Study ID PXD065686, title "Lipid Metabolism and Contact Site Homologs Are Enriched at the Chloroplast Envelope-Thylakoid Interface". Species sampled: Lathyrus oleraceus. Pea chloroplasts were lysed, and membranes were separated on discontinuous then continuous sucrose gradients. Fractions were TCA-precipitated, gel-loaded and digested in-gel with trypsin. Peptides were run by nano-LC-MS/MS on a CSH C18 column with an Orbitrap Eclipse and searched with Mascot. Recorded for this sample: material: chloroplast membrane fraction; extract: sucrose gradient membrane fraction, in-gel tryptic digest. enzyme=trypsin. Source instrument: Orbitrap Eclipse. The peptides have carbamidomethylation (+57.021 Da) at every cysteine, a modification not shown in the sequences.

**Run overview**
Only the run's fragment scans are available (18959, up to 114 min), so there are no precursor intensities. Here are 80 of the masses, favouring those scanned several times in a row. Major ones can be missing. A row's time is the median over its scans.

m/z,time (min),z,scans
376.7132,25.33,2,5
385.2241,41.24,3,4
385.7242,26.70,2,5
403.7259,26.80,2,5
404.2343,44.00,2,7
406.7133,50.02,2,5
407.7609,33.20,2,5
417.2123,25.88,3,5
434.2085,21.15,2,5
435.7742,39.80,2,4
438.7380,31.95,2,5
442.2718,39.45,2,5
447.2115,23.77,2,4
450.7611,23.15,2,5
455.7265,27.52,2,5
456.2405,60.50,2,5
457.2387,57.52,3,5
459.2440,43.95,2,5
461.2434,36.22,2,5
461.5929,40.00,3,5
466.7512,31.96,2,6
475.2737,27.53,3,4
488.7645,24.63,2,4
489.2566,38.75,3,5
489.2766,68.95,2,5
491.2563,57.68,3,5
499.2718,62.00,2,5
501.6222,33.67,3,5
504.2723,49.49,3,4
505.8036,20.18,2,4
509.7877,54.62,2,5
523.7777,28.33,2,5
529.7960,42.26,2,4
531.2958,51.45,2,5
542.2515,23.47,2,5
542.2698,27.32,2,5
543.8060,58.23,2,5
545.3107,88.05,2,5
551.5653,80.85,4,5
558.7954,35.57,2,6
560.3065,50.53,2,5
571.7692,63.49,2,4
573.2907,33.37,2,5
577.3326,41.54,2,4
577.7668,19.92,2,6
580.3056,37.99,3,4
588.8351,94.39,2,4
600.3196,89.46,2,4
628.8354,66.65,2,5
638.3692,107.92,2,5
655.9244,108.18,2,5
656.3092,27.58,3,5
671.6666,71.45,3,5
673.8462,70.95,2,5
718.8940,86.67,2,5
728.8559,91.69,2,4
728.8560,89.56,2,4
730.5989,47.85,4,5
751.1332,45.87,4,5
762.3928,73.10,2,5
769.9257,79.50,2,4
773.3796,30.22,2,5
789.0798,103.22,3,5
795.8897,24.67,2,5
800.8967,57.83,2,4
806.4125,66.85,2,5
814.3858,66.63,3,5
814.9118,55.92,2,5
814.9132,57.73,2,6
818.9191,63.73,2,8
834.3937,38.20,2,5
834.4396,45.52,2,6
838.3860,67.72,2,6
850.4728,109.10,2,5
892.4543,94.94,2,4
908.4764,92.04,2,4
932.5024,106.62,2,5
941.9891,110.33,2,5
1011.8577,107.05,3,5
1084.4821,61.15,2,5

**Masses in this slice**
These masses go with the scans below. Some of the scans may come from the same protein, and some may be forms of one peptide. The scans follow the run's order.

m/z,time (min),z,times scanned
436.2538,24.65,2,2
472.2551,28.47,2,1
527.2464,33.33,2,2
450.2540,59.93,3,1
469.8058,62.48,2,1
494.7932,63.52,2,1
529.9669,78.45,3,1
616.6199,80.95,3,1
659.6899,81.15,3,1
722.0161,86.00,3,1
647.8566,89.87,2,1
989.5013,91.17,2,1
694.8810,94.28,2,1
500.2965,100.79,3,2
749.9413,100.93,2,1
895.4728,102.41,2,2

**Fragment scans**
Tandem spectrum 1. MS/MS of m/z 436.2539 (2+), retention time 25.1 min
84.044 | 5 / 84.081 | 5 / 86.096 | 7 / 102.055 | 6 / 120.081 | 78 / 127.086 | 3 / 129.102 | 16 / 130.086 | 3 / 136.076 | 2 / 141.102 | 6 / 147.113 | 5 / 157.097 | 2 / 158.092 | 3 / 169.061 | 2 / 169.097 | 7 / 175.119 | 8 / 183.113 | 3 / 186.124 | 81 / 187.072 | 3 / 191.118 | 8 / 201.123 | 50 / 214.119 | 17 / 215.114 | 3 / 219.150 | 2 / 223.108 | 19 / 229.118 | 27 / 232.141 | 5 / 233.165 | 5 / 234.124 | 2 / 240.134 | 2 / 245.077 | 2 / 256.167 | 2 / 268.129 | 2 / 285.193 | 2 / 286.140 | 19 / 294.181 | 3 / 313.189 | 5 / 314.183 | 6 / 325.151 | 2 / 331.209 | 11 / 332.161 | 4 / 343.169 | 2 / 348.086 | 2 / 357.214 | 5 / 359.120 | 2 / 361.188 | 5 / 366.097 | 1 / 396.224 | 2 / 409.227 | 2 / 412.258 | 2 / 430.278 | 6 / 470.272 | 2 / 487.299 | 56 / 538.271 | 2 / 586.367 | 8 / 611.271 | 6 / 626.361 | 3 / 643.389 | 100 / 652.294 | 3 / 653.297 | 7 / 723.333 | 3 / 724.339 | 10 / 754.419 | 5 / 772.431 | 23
Best candidate: VEGVGVVGR
P(correct): 0.99
Could also be: none close
Peak identities: 84.044 E-H2O immonium | 102.055 E immonium | 129.102 int. GV-CO | 157.097 int. GV | 158.092 y1-NH3 | 169.061 int. EG-H2O | 175.119 y1 | 187.072 int. EG | 201.123 a2 | 214.119 int. GVG | 215.114 y2-NH3 | 229.118 b2 | 232.141 y2 | 256.167 int. VGV | 268.129 b3-H2O | 286.140 b3 | 313.189 int. GVGV | 314.183 y3-NH3 | 331.209 y3 | 430.278 y4 | 470.272 y5-NH3 | 487.299 y5 | 586.367 y6 | 626.361 y7-NH3 | 643.389 y7 | 754.419 y8-H2O | 772.431 y8

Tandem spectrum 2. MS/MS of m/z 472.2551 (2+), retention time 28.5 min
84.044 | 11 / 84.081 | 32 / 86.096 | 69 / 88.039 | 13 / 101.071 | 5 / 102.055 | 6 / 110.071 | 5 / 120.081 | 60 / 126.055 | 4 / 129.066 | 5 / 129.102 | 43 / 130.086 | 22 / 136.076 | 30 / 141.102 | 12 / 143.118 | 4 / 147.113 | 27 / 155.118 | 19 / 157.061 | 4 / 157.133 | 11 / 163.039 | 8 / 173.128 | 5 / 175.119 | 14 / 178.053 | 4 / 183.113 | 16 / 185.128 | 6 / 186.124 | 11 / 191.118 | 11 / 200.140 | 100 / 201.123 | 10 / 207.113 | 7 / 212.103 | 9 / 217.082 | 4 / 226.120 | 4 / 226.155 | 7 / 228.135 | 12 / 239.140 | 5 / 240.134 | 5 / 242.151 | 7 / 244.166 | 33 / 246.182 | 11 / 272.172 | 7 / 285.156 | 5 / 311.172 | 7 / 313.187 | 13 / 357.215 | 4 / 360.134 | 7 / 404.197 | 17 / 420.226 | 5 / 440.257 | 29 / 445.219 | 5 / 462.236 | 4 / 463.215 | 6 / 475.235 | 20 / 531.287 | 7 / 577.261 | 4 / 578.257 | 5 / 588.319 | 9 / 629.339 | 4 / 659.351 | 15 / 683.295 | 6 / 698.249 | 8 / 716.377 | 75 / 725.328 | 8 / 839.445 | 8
Best candidate: NIGAIACPK
P(correct): 0.99
Could also be: none close
Peak identities: 84.081 K-NH3 immonium | 86.096 L/I immonium | 101.071 int. GA-CO | 129.066 int. GA | 129.102 y1-H2O | 130.086 y1-NH3 | 147.113 y1 | 157.133 int. AI-CO | 185.128 int. AI | 200.140 a2 | 226.155 y2-H2O | 228.135 b2 | 242.151 int. IGA | 244.166 y2 | 285.156 b3 | 313.187 int. GAIA | 404.197 y3 | 475.235 y4 | 588.319 y5 | 659.351 y6 | 716.377 y7

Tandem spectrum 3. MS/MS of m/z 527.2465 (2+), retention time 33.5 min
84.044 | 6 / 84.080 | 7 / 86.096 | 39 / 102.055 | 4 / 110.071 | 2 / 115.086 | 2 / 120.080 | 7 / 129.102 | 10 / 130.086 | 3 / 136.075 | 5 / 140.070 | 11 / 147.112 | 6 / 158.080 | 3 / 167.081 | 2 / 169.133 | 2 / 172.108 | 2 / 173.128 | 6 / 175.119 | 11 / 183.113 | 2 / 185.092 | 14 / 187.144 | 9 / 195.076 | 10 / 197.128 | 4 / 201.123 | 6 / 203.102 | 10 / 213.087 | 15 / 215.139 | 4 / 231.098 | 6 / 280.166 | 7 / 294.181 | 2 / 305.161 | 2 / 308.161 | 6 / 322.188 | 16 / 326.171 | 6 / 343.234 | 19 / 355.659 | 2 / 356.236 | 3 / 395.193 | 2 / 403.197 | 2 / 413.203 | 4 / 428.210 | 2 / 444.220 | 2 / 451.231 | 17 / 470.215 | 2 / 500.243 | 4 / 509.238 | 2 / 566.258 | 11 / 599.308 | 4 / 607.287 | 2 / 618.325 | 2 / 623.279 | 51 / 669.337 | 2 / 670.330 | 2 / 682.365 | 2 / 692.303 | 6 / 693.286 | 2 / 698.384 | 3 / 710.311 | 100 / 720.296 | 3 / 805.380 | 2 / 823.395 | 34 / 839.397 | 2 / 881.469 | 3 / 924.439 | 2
Best candidate: ETLSGDEFR
P(correct): 0.99
Could also be: none close
Peak identities: 84.044 E-H2O immonium | 86.096 L/I immonium | 102.055 a1 | 120.080 F immonium | 173.128 int. LS-CO | 175.119 y1 | 183.113 int. LS-H2O | 187.144 int. TL-CO | 197.128 int. TL-H2O | 201.123 int. LS | 203.102 a2 | 213.087 b2-H2O | 215.139 int. TL | 231.098 b2 | 305.161 y2-NH3 | 322.188 y2 | 326.171 b3-H2O | 355.659 y6++ | 403.197 y7-H2O++ | 413.203 b4-H2O | 451.231 y3 | 566.258 y4 | 623.279 y5 | 692.303 y6-H2O | 693.286 y6-NH3 | 710.311 y6 | 805.380 y7-H2O | 823.395 y7 | 924.439 y8

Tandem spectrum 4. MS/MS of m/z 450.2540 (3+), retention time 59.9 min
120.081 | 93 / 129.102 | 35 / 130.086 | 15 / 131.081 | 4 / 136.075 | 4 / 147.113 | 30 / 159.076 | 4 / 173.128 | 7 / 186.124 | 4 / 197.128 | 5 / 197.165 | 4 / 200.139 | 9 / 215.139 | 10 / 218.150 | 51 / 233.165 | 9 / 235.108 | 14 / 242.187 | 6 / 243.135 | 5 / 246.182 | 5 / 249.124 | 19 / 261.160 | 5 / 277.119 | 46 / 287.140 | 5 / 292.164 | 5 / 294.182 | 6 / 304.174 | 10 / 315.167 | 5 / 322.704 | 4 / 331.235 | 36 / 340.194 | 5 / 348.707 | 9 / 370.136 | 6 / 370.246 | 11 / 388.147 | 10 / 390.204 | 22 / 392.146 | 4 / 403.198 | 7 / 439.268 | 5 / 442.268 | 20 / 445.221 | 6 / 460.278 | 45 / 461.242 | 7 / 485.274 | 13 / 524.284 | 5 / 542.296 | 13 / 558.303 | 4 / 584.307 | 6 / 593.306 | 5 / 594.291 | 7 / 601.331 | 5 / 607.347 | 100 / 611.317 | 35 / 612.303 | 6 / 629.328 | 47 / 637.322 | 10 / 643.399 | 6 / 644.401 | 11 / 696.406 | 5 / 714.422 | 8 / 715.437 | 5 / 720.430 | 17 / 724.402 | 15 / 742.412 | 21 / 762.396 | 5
Best candidate: KLQDGSLFEIAK
P(correct): 0.99
Could also be: none close
Peak identities: 120.081 F immonium | 129.102 y1-H2O | 130.086 y1-NH3 | 147.113 y1 | 200.139 y2-H2O | 215.139 int. EI-CO | 218.150 y2 | 233.165 int. LF-CO | 242.187 b2 | 243.135 int. EI | 249.124 int. FE-CO | 261.160 int. LF | 277.119 int. FE | 304.174 y5++ | 315.167 b6++ | 331.235 y3 | 370.246 b3 | 388.147 int. QDGS | 390.204 int. LFE | 442.268 y4-H2O | 460.278 y4 | 461.242 int. FEIA | 485.274 b4 | 524.284 b5-H2O | 542.296 b5 | 601.331 a6 | 607.347 y5 | 611.317 b6-H2O | 612.303 b6-NH3 | 629.328 b6 | 714.422 a7 | 720.430 y6 | 724.402 b7-H2O | 742.412 b7

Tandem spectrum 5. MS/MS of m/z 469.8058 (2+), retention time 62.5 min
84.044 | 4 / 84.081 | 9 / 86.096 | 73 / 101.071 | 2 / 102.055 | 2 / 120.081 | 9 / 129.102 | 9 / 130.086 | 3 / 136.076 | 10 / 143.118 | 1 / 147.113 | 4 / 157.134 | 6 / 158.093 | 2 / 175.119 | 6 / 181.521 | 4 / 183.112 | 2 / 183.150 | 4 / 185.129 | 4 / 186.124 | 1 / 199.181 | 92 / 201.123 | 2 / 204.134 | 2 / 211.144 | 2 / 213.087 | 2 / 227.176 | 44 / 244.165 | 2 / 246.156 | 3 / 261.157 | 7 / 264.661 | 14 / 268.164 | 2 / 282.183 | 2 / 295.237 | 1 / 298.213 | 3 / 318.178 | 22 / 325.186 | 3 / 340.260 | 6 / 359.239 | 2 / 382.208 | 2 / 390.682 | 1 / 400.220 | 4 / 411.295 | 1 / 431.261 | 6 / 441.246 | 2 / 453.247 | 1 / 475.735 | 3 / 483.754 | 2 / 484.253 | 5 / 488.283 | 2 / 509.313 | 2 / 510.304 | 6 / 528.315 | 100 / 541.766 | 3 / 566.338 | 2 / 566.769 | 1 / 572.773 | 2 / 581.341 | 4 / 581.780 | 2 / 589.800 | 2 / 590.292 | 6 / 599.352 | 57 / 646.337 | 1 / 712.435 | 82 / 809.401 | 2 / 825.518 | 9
Best candidate: LLIAPLGGGK
P(correct): 0.99
Could also be: none close
Peak identities: 84.081 K-NH3 immonium | 86.096 L/I immonium | 129.102 y1-H2O | 130.086 y1-NH3 | 147.113 y1 | 157.134 int. IA-CO | 183.150 int. PL-CO | 185.129 int. IA | 186.124 y2-H2O | 199.181 a2 | 204.134 y2 | 211.144 int. PL | 227.176 b2 | 261.157 y3 | 264.661 y6++ | 268.164 int. PLG | 282.183 int. IAP | 298.213 int. LIA | 318.178 y4 | 325.186 int. PLGG | 340.260 b3 | 382.208 int. PLGGG | 411.295 b4 | 431.261 y5 | 528.315 y6 | 599.352 y7 | 712.435 y8 | 825.518 y9

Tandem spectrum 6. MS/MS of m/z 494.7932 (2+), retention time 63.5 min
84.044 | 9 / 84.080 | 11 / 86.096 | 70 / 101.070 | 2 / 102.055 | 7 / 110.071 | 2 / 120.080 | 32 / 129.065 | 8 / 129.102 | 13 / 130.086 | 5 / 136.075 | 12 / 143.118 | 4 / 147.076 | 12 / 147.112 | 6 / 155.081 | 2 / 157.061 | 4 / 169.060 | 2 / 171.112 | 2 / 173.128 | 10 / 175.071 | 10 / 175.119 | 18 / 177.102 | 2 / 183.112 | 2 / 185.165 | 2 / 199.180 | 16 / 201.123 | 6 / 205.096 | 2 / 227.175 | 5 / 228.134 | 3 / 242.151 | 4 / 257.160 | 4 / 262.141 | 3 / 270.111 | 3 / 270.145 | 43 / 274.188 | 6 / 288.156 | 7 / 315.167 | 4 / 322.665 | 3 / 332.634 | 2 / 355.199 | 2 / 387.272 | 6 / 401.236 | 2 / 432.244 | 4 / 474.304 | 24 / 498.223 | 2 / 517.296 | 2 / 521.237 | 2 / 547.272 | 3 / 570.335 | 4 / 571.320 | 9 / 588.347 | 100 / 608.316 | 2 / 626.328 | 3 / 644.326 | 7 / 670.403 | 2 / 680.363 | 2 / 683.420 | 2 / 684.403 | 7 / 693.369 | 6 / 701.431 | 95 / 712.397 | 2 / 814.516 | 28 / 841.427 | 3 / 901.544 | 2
Best candidate: SSLLNSIVR
P(correct): 0.80
Could also be: SSLINSLVR, 0.15
These differ only by I and L, which have the same mass.
Peak identities (top candidate): 86.096 L/I immonium | 147.076 a2 | 157.061 b2-H2O | 173.128 int. SL-CO | 175.071 b2 | 175.119 y1 | 183.112 int. SL-H2O | 199.180 int. LL-CO | 201.123 int. SL | 227.175 int. LL | 228.134 int. LN | 257.160 y2-NH3 | 270.145 b3-H2O | 274.188 y2 | 288.156 b3 | 315.167 int. LNS | 387.272 y3 | 401.236 b4 | 474.304 y4 | 570.335 y5-H2O | 571.320 y5-NH3 | 588.347 y5 | 683.420 y6-H2O | 684.403 y6-NH3 | 701.431 y6 | 814.516 y7 | 901.544 y8

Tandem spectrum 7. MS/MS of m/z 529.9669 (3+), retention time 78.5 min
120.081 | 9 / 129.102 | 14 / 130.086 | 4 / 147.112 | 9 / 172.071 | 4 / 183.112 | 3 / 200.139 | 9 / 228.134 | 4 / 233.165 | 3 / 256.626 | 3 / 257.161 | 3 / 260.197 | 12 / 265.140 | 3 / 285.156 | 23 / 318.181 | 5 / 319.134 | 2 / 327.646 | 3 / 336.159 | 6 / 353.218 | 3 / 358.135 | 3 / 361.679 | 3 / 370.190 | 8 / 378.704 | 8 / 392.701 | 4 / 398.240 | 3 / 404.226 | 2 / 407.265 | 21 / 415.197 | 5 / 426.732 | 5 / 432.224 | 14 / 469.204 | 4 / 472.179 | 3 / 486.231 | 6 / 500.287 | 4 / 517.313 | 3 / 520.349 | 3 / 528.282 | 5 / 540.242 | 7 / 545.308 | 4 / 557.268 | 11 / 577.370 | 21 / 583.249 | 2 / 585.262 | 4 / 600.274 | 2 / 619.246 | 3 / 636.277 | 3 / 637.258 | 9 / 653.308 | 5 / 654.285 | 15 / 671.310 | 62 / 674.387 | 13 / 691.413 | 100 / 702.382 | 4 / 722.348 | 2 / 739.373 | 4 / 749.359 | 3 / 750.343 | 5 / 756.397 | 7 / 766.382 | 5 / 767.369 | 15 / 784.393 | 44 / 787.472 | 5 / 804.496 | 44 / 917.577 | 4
Best candidate: AKDNGANIINGLFLK
P(correct): 0.99
Could also be: none close
Peak identities: 120.081 F immonium | 129.102 y1-H2O | 130.086 y1-NH3 | 147.112 y1 | 172.071 int. NG | 183.112 b2-NH3 | 200.139 b2 | 228.134 int. NI | 260.197 y2 | 285.156 int. ING | 318.181 int. GLF | 327.646 b7-NH3++ | 336.159 b7++ | 358.135 int. DNGA | 392.701 b8++ | 398.240 int. IING | 407.265 y3 | 432.224 int. NGLF | 469.204 b5-NH3 | 486.231 b5 | 520.349 y4 | 540.242 b6-NH3 | 557.268 b6 | 577.370 y5 | 654.285 b7-NH3 | 671.310 b7 | 674.387 y6-NH3 | 691.413 y6 | 756.397 a8 | 766.382 b8-H2O | 767.369 b8-NH3 | 784.393 b8 | 787.472 y7-NH3 | 804.496 y7 | 917.577 y8

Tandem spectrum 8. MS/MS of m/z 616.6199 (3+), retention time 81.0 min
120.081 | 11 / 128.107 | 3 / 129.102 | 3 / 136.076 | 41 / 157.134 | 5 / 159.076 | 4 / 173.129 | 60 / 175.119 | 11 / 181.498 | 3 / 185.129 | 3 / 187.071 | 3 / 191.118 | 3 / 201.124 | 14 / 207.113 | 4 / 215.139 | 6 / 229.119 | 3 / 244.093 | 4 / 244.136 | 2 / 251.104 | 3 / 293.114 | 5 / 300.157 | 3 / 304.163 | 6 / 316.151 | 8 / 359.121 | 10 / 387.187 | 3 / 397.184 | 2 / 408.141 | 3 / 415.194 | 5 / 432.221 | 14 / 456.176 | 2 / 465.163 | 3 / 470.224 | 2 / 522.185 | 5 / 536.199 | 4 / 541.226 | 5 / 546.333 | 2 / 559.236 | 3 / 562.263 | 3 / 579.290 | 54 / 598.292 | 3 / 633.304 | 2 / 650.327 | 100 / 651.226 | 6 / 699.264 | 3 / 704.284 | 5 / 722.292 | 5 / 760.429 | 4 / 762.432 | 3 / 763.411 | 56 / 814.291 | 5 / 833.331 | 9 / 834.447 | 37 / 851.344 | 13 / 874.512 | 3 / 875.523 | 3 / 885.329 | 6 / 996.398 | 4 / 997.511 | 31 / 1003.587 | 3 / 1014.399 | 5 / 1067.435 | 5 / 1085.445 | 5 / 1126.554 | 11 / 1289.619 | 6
Best candidate: SIDAGDYEYAIAFQER
P(correct): 0.99
Could also be: none close
Peak identities: 120.081 F immonium | 136.076 Y immonium | 157.134 int. AI-CO | 159.076 int. DA-CO | 173.129 a2 | 175.119 y1 | 185.129 int. AI | 187.071 int. DA | 201.124 b2 | 229.119 int. ID | 244.093 int. DAG | 293.114 int. YE | 300.157 int. IDA | 304.163 y2 | 316.151 b3 | 359.121 int. DAGD | 387.187 b4 | 408.141 int. DYE | 415.194 y3-NH3 | 432.221 y3 | 456.176 int. YEY | 465.163 int. GDYE | 541.226 b6-H2O | 559.236 b6 | 562.263 y4-NH3 | 579.290 y4 | 633.304 y5-NH3 | 650.327 y5 | 704.284 b7-H2O | 763.411 y6 | 833.331 b8-H2O | 834.447 y7 | 851.344 b8 | 996.398 b9-H2O | 997.511 y8 | 1014.399 b9 | 1067.435 b10-H2O | 1085.445 b10 | 1126.554 y9 | 1289.619 y10

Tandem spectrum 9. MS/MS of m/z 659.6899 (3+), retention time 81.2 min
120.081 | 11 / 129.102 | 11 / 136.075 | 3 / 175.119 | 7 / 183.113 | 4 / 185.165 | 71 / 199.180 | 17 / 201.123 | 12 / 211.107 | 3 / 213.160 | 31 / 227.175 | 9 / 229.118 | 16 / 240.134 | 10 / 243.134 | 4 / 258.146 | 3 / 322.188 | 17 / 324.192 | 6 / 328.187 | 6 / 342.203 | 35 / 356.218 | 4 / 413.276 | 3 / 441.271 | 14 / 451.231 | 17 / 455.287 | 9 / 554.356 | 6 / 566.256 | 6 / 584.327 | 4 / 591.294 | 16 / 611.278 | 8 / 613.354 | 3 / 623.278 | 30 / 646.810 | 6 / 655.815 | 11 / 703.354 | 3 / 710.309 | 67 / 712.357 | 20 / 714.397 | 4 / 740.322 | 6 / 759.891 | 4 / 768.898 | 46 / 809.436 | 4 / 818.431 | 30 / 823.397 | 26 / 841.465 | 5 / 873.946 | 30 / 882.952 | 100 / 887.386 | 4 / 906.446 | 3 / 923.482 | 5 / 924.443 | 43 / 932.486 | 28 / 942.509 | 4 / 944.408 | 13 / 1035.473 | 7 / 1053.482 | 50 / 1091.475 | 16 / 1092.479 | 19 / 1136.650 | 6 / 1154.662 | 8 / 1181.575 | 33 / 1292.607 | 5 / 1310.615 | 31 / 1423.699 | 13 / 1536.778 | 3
Compared with scan 3, this peptide measures about 923.57 Da heavier. The peaks in common include that scan's y1, y2, y3, y4, y5, y6, y7 and y8. Moved by the same mass: scan 3's b2 to 1154.662 (b10 here).
Best candidate: IVEVLLEKETLSGDEFR
P(correct): 0.99
Could also be: none close
Peak identities: 120.081 F immonium | 175.119 y1 | 183.113 int. LS-H2O | 185.165 a2 | 201.123 int. LS | 211.107 int. VE-H2O | 213.160 b2 | 229.118 int. VE | 240.134 int. EK-H2O | 243.134 int. LE | 258.146 int. EK | 322.188 y2 | 324.192 b3-H2O | 328.187 int. VEV | 342.203 b3 | 356.218 int. LLE | 413.276 a4 | 441.271 b4 | 451.231 y3 | 455.287 int. EVLL | 554.356 b5 | 566.256 y4 | 591.294 y10++ | 623.278 y5 | 646.810 y11-H2O++ | 655.815 y11++ | 703.354 y12-H2O++ | 710.309 y6 | 712.357 y12++ | 759.891 y13-H2O++ | 768.898 y13++ | 809.436 y14-H2O++ | 818.431 y14++ | 823.397 y7 | 873.946 y15-H2O++ | 882.952 y15++ | 923.482 y16-H2O++ | 924.443 y8 | 932.486 y16++ | 1035.473 y9-H2O | 1053.482 y9 | 1136.650 b10-H2O | 1154.662 b10 | 1181.575 y10 | 1292.607 y11-H2O | 1310.615 y11 | 1423.699 y12 | 1536.778 y13
Likely also present: LLFGFEGESYR/2 at m/z 659.33, with 227.175 b2 | 611.278 y5 | 740.322 y6 | 887.386 y7 | 944.408 y8 | 1091.475 y9

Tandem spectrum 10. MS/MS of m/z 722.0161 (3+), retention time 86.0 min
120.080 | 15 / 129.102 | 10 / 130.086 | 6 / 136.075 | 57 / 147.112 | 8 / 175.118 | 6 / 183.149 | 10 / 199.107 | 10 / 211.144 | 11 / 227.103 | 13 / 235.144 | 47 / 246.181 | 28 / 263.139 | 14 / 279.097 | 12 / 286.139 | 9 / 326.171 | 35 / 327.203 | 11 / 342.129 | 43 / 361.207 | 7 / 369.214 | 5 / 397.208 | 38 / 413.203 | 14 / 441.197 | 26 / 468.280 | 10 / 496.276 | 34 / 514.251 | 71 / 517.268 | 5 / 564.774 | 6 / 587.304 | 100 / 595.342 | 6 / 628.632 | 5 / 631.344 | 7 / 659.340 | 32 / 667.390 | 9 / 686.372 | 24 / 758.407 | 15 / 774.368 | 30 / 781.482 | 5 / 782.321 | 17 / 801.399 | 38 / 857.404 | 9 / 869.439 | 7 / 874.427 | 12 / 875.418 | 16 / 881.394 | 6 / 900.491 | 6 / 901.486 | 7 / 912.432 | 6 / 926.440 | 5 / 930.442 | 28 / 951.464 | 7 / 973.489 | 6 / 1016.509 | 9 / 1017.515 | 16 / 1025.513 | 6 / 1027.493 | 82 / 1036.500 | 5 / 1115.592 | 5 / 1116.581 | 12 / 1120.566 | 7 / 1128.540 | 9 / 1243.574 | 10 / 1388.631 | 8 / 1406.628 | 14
Best candidate: VYPLDAVYDTPEDVPEDVK
P(correct): 0.99
Could also be: none close
Peak identities: 129.102 y1-H2O | 130.086 y1-NH3 | 136.075 Y immonium | 147.112 y1 | 183.149 int. PL-CO | 199.107 int. TP | 211.144 int. PL | 227.103 int. PE | 235.144 a2 | 246.181 y2 | 263.139 b2 | 279.097 int. YD | 286.139 int. DAV | 326.171 int. PLD | 342.129 int. PED | 361.207 y3 | 397.208 int. PLDA | 441.197 int. PEDV | 496.276 int. PLDAV | 514.251 y9++ | 564.774 y10++ | 587.304 y5 | 631.344 a6 | 659.340 b6 | 686.372 y6 | 758.407 b7 | 801.399 y7 | 912.432 y8-H2O | 930.442 y8 | 1027.493 y9 | 1036.500 b9 | 1128.540 y10 | 1243.574 y11 | 1388.631 y12-H2O | 1406.628 y12

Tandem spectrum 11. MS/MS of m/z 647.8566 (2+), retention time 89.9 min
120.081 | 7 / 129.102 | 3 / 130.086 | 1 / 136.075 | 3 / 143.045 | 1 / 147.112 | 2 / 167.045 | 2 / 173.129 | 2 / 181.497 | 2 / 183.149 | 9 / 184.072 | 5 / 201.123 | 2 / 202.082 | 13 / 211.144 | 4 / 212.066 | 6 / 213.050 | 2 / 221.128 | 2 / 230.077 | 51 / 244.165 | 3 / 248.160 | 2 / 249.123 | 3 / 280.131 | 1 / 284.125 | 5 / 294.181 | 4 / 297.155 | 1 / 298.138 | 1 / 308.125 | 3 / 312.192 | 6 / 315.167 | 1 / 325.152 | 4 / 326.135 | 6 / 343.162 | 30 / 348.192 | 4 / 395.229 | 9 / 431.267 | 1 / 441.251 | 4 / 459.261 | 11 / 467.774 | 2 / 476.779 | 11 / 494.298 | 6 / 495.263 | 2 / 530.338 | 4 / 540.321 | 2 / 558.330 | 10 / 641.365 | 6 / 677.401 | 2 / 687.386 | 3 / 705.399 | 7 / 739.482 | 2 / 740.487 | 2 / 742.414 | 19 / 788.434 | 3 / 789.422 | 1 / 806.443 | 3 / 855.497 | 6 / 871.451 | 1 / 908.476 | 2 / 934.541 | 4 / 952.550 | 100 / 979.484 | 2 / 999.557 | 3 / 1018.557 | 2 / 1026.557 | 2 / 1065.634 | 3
Best candidate: NDIPITFVFTK
P(correct): 0.99
Could also be: none close
Peak identities: 120.081 F immonium | 129.102 y1-H2O | 130.086 y1-NH3 | 147.112 y1 | 183.149 int. IP-CO | 202.082 a2 | 211.144 int. IP | 212.066 b2-H2O | 213.050 b2-NH3 | 221.128 int. TF-CO | 230.077 b2 | 248.160 y2 | 249.123 int. TF | 294.181 int. PIT-H2O | 312.192 int. PIT | 315.167 a3 | 325.152 b3-H2O | 326.135 b3-NH3 | 343.162 b3 | 348.192 int. TFV | 395.229 y3 | 459.261 int. PITF | 467.774 y8-H2O++ | 476.779 y8++ | 494.298 y4 | 495.263 int. TFVF | 558.330 int. PITFV | 641.365 y5 | 705.399 int. PITFVF | 742.414 y6 | 855.497 y7 | 934.541 y8-H2O | 952.550 y8 | 1065.634 y9

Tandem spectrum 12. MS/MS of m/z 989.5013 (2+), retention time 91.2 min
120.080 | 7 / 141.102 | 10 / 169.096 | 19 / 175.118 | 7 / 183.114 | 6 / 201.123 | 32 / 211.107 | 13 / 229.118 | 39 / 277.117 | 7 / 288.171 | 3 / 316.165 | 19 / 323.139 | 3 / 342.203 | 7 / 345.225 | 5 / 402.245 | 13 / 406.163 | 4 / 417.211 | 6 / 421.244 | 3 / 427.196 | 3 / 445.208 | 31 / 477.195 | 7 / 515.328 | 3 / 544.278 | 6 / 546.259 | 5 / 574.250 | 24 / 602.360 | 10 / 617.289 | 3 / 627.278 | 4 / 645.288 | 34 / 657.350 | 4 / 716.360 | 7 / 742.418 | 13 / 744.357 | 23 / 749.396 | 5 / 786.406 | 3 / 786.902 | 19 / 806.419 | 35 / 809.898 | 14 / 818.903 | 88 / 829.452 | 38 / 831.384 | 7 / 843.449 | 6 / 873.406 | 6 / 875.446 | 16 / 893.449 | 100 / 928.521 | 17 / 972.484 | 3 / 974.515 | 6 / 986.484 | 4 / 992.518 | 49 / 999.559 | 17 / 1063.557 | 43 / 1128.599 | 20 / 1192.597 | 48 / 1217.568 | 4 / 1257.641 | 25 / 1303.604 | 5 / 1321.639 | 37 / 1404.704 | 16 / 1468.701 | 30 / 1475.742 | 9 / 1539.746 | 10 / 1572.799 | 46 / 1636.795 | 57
Best candidate: EVIPAFEEAVSGM[Oxidation]SLGGIR
P(correct): 0.99
Could also be: none close
Peak identities: 120.080 F immonium | 141.102 int. PA-CO | 169.096 int. PA | 175.118 y1 | 201.123 a2 | 211.107 b2-H2O | 229.118 b2 | 277.117 int. FE | 316.165 int. PAF | 342.203 b3 | 345.225 y3 | 402.245 y4 | 406.163 int. FEE | 421.244 b4-H2O | 445.208 int. PAFE | 477.195 int. AFEE | 515.328 y5 | 574.250 int. PAFEE | 602.360 y6 | 645.288 int. PAFEEA | 742.418 y8-CH4SO | 749.396 y7 | 786.406 b7 | 786.902 y16-CH4SO++ | 806.419 y8 | 809.898 y16-H2O++ | 818.903 y16++ | 829.452 y9-CH4SO | 843.449 y17-CH4SO++ | 875.446 y17++ | 893.449 y9 | 928.521 y10-CH4SO | 974.515 y10-H2O | 986.484 b9 | 992.518 y10 | 999.559 y11-CH4SO | 1063.557 y11 | 1128.599 y12-CH4SO | 1192.597 y12 | 1257.641 y13-CH4SO | 1321.639 y13 | 1404.704 y14-CH4SO | 1468.701 y14 | 1475.742 y15-CH4SO | 1539.746 y15 | 1572.799 y16-CH4SO | 1636.795 y16

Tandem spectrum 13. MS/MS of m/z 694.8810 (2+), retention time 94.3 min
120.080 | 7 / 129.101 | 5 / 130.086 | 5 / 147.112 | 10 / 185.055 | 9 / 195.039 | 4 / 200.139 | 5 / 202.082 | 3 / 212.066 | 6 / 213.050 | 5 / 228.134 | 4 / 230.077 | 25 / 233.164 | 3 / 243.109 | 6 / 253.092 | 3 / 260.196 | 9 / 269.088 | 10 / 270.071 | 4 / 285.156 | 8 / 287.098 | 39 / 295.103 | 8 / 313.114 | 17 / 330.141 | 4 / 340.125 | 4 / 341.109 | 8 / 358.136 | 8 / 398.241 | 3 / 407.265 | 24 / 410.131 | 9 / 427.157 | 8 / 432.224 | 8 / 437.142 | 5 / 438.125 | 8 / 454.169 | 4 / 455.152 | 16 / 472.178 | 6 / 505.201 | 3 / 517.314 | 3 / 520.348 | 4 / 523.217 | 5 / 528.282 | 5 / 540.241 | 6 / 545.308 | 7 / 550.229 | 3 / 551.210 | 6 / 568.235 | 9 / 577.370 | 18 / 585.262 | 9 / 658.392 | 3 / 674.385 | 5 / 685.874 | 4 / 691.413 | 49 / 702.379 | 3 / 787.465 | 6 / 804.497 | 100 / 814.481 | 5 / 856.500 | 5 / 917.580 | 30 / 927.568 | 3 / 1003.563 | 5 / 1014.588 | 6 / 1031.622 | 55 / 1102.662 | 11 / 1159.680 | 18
Compared with scan 7, this peptide measures about 199.13 Da lighter. The peaks in common include that scan's y1, y2, y3, y4, y5, y6, y7 and y8. Moved by the same mass: that scan's b5 to 287.098 (b3 here), b6 to 358.136 (b4 here), b7 to 472.178 (b5 here), b8 to 585.262 (b6 here).
Best candidate: DNGANIINGLFLK
P(correct): 0.99
Could also be: none close
Peak identities: 120.080 F immonium | 129.101 y1-H2O | 130.086 y1-NH3 | 147.112 y1 | 200.139 int. NI-CO | 202.082 a2 | 212.066 b2-H2O | 213.050 b2-NH3 | 228.134 int. NI | 230.077 b2 | 243.109 int. NGA | 260.196 y2 | 269.088 b3-H2O | 270.071 b3-NH3 | 285.156 int. ING | 287.098 b3 | 330.141 a4 | 340.125 b4-H2O | 341.109 b4-NH3 | 358.136 b4 | 398.241 int. IING | 407.265 y3 | 432.224 int. NGLF | 454.169 b5-H2O | 455.152 b5-NH3 | 472.178 b5 | 520.348 y4 | 568.235 b6-NH3 | 577.370 y5 | 585.262 b6 | 674.385 y6-NH3 | 685.874 precursor-H2O++ | 691.413 y6 | 787.465 y7-NH3 | 804.497 y7 | 917.580 y8 | 1014.588 y9-NH3 | 1031.622 y9 | 1102.662 y10 | 1159.680 y11

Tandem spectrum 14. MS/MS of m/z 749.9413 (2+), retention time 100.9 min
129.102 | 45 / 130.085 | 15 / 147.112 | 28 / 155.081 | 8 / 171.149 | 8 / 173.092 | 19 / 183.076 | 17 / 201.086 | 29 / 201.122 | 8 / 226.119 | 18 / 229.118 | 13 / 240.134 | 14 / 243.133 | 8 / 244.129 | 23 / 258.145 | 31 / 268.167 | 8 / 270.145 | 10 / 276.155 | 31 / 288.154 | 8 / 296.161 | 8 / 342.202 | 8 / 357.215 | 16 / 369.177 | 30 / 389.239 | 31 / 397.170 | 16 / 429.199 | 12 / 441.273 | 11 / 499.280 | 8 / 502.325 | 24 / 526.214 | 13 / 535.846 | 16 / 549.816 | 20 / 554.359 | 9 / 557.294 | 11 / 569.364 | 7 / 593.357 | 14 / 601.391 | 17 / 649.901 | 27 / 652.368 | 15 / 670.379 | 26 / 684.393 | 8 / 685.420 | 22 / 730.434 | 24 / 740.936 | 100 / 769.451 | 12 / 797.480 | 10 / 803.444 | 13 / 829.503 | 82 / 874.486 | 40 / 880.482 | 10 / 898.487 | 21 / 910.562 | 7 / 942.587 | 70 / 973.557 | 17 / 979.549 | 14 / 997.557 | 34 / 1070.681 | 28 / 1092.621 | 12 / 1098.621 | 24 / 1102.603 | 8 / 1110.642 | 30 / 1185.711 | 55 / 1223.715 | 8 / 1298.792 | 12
Best candidate: EAIDKIVEVLLEK
P(correct): 0.99
Could also be: none close
Peak identities: 129.102 y1-H2O | 130.085 y1-NH3 | 147.112 y1 | 173.092 a2 | 183.076 b2-H2O | 201.086 b2 | 201.122 int. ID-CO | 229.118 int. ID | 243.133 int. LE | 244.129 int. DK | 258.145 y2-H2O | 276.155 y2 | 296.161 b3-H2O | 342.202 int. IVE | 357.215 int. IDK | 389.239 y3 | 429.199 b4 | 441.273 int. IVEV | 499.280 b9++ | 502.325 y4 | 535.846 y9++ | 557.294 b5 | 593.357 y10++ | 601.391 y5 | 649.901 y11++ | 652.368 b6-H2O | 670.379 b6 | 685.420 y12++ | 730.434 y6 | 740.936 precursor-H2O++ | 769.451 b7 | 829.503 y7 | 880.482 b8-H2O | 898.487 b8 | 942.587 y8 | 979.549 b9-H2O | 997.557 b9 | 1070.681 y9 | 1092.621 b10-H2O | 1110.642 b10 | 1185.711 y10 | 1223.715 b11 | 1298.792 y11

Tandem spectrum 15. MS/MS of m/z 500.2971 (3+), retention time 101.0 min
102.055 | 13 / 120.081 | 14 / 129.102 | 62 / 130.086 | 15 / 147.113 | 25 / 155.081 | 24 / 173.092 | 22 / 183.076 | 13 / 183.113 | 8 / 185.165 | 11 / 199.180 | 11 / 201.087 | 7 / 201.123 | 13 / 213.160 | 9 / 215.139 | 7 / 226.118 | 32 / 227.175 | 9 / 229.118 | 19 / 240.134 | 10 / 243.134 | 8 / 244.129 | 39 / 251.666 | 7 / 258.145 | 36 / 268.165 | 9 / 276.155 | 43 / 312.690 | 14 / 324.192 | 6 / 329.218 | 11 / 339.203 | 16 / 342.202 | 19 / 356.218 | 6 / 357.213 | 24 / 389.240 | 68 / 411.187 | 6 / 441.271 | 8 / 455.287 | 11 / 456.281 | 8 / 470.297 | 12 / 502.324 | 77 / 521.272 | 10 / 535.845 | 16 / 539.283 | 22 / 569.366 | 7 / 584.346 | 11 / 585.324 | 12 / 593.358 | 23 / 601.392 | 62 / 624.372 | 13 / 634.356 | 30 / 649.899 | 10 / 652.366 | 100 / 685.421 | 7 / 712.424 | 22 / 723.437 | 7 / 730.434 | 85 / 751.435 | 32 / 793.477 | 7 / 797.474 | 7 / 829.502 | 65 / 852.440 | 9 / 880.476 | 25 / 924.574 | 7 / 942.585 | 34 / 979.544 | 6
Same neutral mass as scan 14, in a different charge state and at about the same time. Recurring here: scan 14's y5, y6, y7, y8, y9++, y10++, y11++ and y12++.
Best candidate: EAIDKIVEVLLEK
P(correct): 0.99
Could also be: none close
Peak identities: 102.055 a1 | 129.102 y1-H2O | 130.086 y1-NH3 | 147.113 y1 | 173.092 a2 | 183.076 b2-H2O | 185.165 int. IV-CO | 199.180 int. LL-CO | 201.087 b2 | 201.123 int. ID-CO | 213.160 int. IV | 215.139 int. LE-CO | 227.175 int. LL | 229.118 int. ID | 243.134 int. LE | 244.129 int. DK | 251.666 y4++ | 258.145 y2-H2O | 276.155 y2 | 324.192 int. IVE-H2O | 342.202 int. IVE | 356.218 int. LLE | 357.213 int. IDK | 389.240 y3 | 411.187 b4-H2O | 441.271 int. IVEV | 455.287 int. EVLL | 456.281 int. DKIV | 470.297 int. IDKI | 502.324 y4 | 535.845 y9++ | 539.283 b5-H2O | 593.358 y10++ | 601.392 y5 | 649.899 y11++ | 652.366 b6-H2O | 685.421 y12++ | 712.424 y6-H2O | 730.434 y6 | 751.435 b7-H2O | 829.502 y7 | 880.476 b8-H2O | 924.574 y8-H2O | 942.585 y8 | 979.544 b9-H2O

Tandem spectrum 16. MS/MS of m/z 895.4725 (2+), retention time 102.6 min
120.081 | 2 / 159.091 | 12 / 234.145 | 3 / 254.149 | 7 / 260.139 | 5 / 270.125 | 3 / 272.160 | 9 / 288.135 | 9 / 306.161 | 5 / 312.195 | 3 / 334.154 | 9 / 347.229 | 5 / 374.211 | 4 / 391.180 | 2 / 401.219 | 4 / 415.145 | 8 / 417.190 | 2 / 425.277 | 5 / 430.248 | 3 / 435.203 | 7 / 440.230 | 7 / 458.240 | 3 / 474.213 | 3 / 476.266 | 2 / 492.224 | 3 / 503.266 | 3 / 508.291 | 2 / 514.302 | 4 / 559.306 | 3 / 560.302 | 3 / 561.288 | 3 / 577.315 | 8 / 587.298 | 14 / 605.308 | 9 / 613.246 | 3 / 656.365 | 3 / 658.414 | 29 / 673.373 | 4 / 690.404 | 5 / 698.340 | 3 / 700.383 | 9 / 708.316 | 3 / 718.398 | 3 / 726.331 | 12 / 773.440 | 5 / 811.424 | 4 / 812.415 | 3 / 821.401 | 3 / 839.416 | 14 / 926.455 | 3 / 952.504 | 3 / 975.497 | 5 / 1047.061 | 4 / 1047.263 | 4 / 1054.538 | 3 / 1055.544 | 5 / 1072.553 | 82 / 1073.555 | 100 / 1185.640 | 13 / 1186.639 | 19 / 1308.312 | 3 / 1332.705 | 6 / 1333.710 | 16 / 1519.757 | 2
Best candidate: GLTWFIPSDDPTLISK
P(correct): 0.99
Could also be: none close
Peak identities: 120.081 F immonium | 159.091 W immonium | 234.145 y2 | 254.149 b3-H2O | 260.139 int. TW-CO | 270.125 int. TW-H2O | 272.160 b3 | 288.135 int. TW | 306.161 int. WF-CO | 334.154 int. WF | 347.229 y3 | 401.219 int. LTW | 415.145 int. PSDD | 417.190 int. TWF-H2O | 425.277 int. PTLI | 430.248 a4 | 435.203 int. TWF | 440.230 b4-H2O | 458.240 b4 | 577.315 a5 | 587.298 b5-H2O | 605.308 b5 | 613.246 int. PSDDPT | 658.414 y6 | 700.383 b6-H2O | 718.398 b6 | 773.440 y7 | 975.497 y9 | 1054.538 y10-H2O | 1072.553 y10 | 1073.555 y10 isotope | 1185.640 y11 | 1332.705 y12

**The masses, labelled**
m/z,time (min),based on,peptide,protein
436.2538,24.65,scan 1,VEGVGVVGR,ndhH
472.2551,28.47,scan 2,NIGAIACPK,Beta-carotene isomerase D27-like C-terminal domain-containing protein (A0A9D4WCL2)
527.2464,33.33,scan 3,ETLSGDEFR,ATP-dependent zinc metalloprotease FTSH 2 (A0A9D4ZU44)
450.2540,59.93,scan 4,KLQDGSLFEIAK,"Enoyl-[acyl-carrier-protein] reductase [NADH], chloroplastic (A0A9D4Y040)"
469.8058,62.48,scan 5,LLIAPLGGGK,Beta-carotene isomerase D27-like C-terminal domain-containing protein (A0A9D4WCL2)
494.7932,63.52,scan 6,SSLLNSIVR (I or L uncertain),EngB-type G domain-containing protein (A0A9D5AF42)
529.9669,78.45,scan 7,AKDNGANIINGLFLK,"Geranylgeranyl diphosphate reductase, chloroplastic (A0A9D4XD85)"
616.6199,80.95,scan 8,SIDAGDYEYAIAFQER,"Geranylgeranyl diphosphate reductase, chloroplastic (A0A9D4XD85)"
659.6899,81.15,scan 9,IVEVLLEKETLSGDEFR,ATP-dependent zinc metalloprotease FTSH 2 (A0A9D4ZU44)
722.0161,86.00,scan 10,VYPLDAVYDTPEDVPEDVK,"Enoyl-[acyl-carrier-protein] reductase [NADH], chloroplastic (A0A9D4Y040)"
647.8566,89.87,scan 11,NDIPITFVFTK,a variant or close relative of EngB-type G domain-containing protein (A0A9D5AF42)
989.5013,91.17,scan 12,EVIPAFEEAVSGM[Oxidation]SLGGIR,peptidylprolyl isomerase (A0A9D4Y465)
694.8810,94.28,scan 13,DNGANIINGLFLK,"Geranylgeranyl diphosphate reductase, chloroplastic (A0A9D4XD85)"
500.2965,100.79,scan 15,EAIDKIVEVLLEK,ATP-dependent zinc metalloprotease FTSH 2 (A0A9D4ZU44)
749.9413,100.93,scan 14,EAIDKIVEVLLEK,ATP-dependent zinc metalloprotease FTSH 2 (A0A9D4ZU44)
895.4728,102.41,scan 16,GLTWFIPSDDPTLISK,ATP-dependent zinc metalloprotease FTSH 2 (A0A9D4ZU44)

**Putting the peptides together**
- Scans 2 and 5: 2 peptides of Beta-carotene isomerase D27-like C-terminal domain-containing protein (KIW84_064394, A0A9D4WCL2). These scans cover residues 120-129 and 252-260 of its 261 residues.
- Scans 3, 9, 14, 15 and 16: 4 peptides of ATP-dependent zinc metalloprotease FTSH 2 (KIW84_072256, A0A9D4ZU44). These scans cover residues 524-539 and 649-670 of its 695 residues.
- Scans 4 and 10: 2 peptides of Enoyl-[acyl-carrier-protein] reductase [NADH], chloroplastic (KIW84_034698, A0A9D4Y040). These scans cover residues 146-176 of its 390 residues.
- Scans 6 and 11: 2 peptides of EngB-type G domain-containing protein (KIW84_050803, A0A9D5AF42) or of its close relatives.
- Scans 7, 8 and 13: 3 peptides of Geranylgeranyl diphosphate reductase, chloroplastic (KIW84_041657, A0A9D4XD85). These scans cover residues 153-167 and 216-231 of its 462 residues.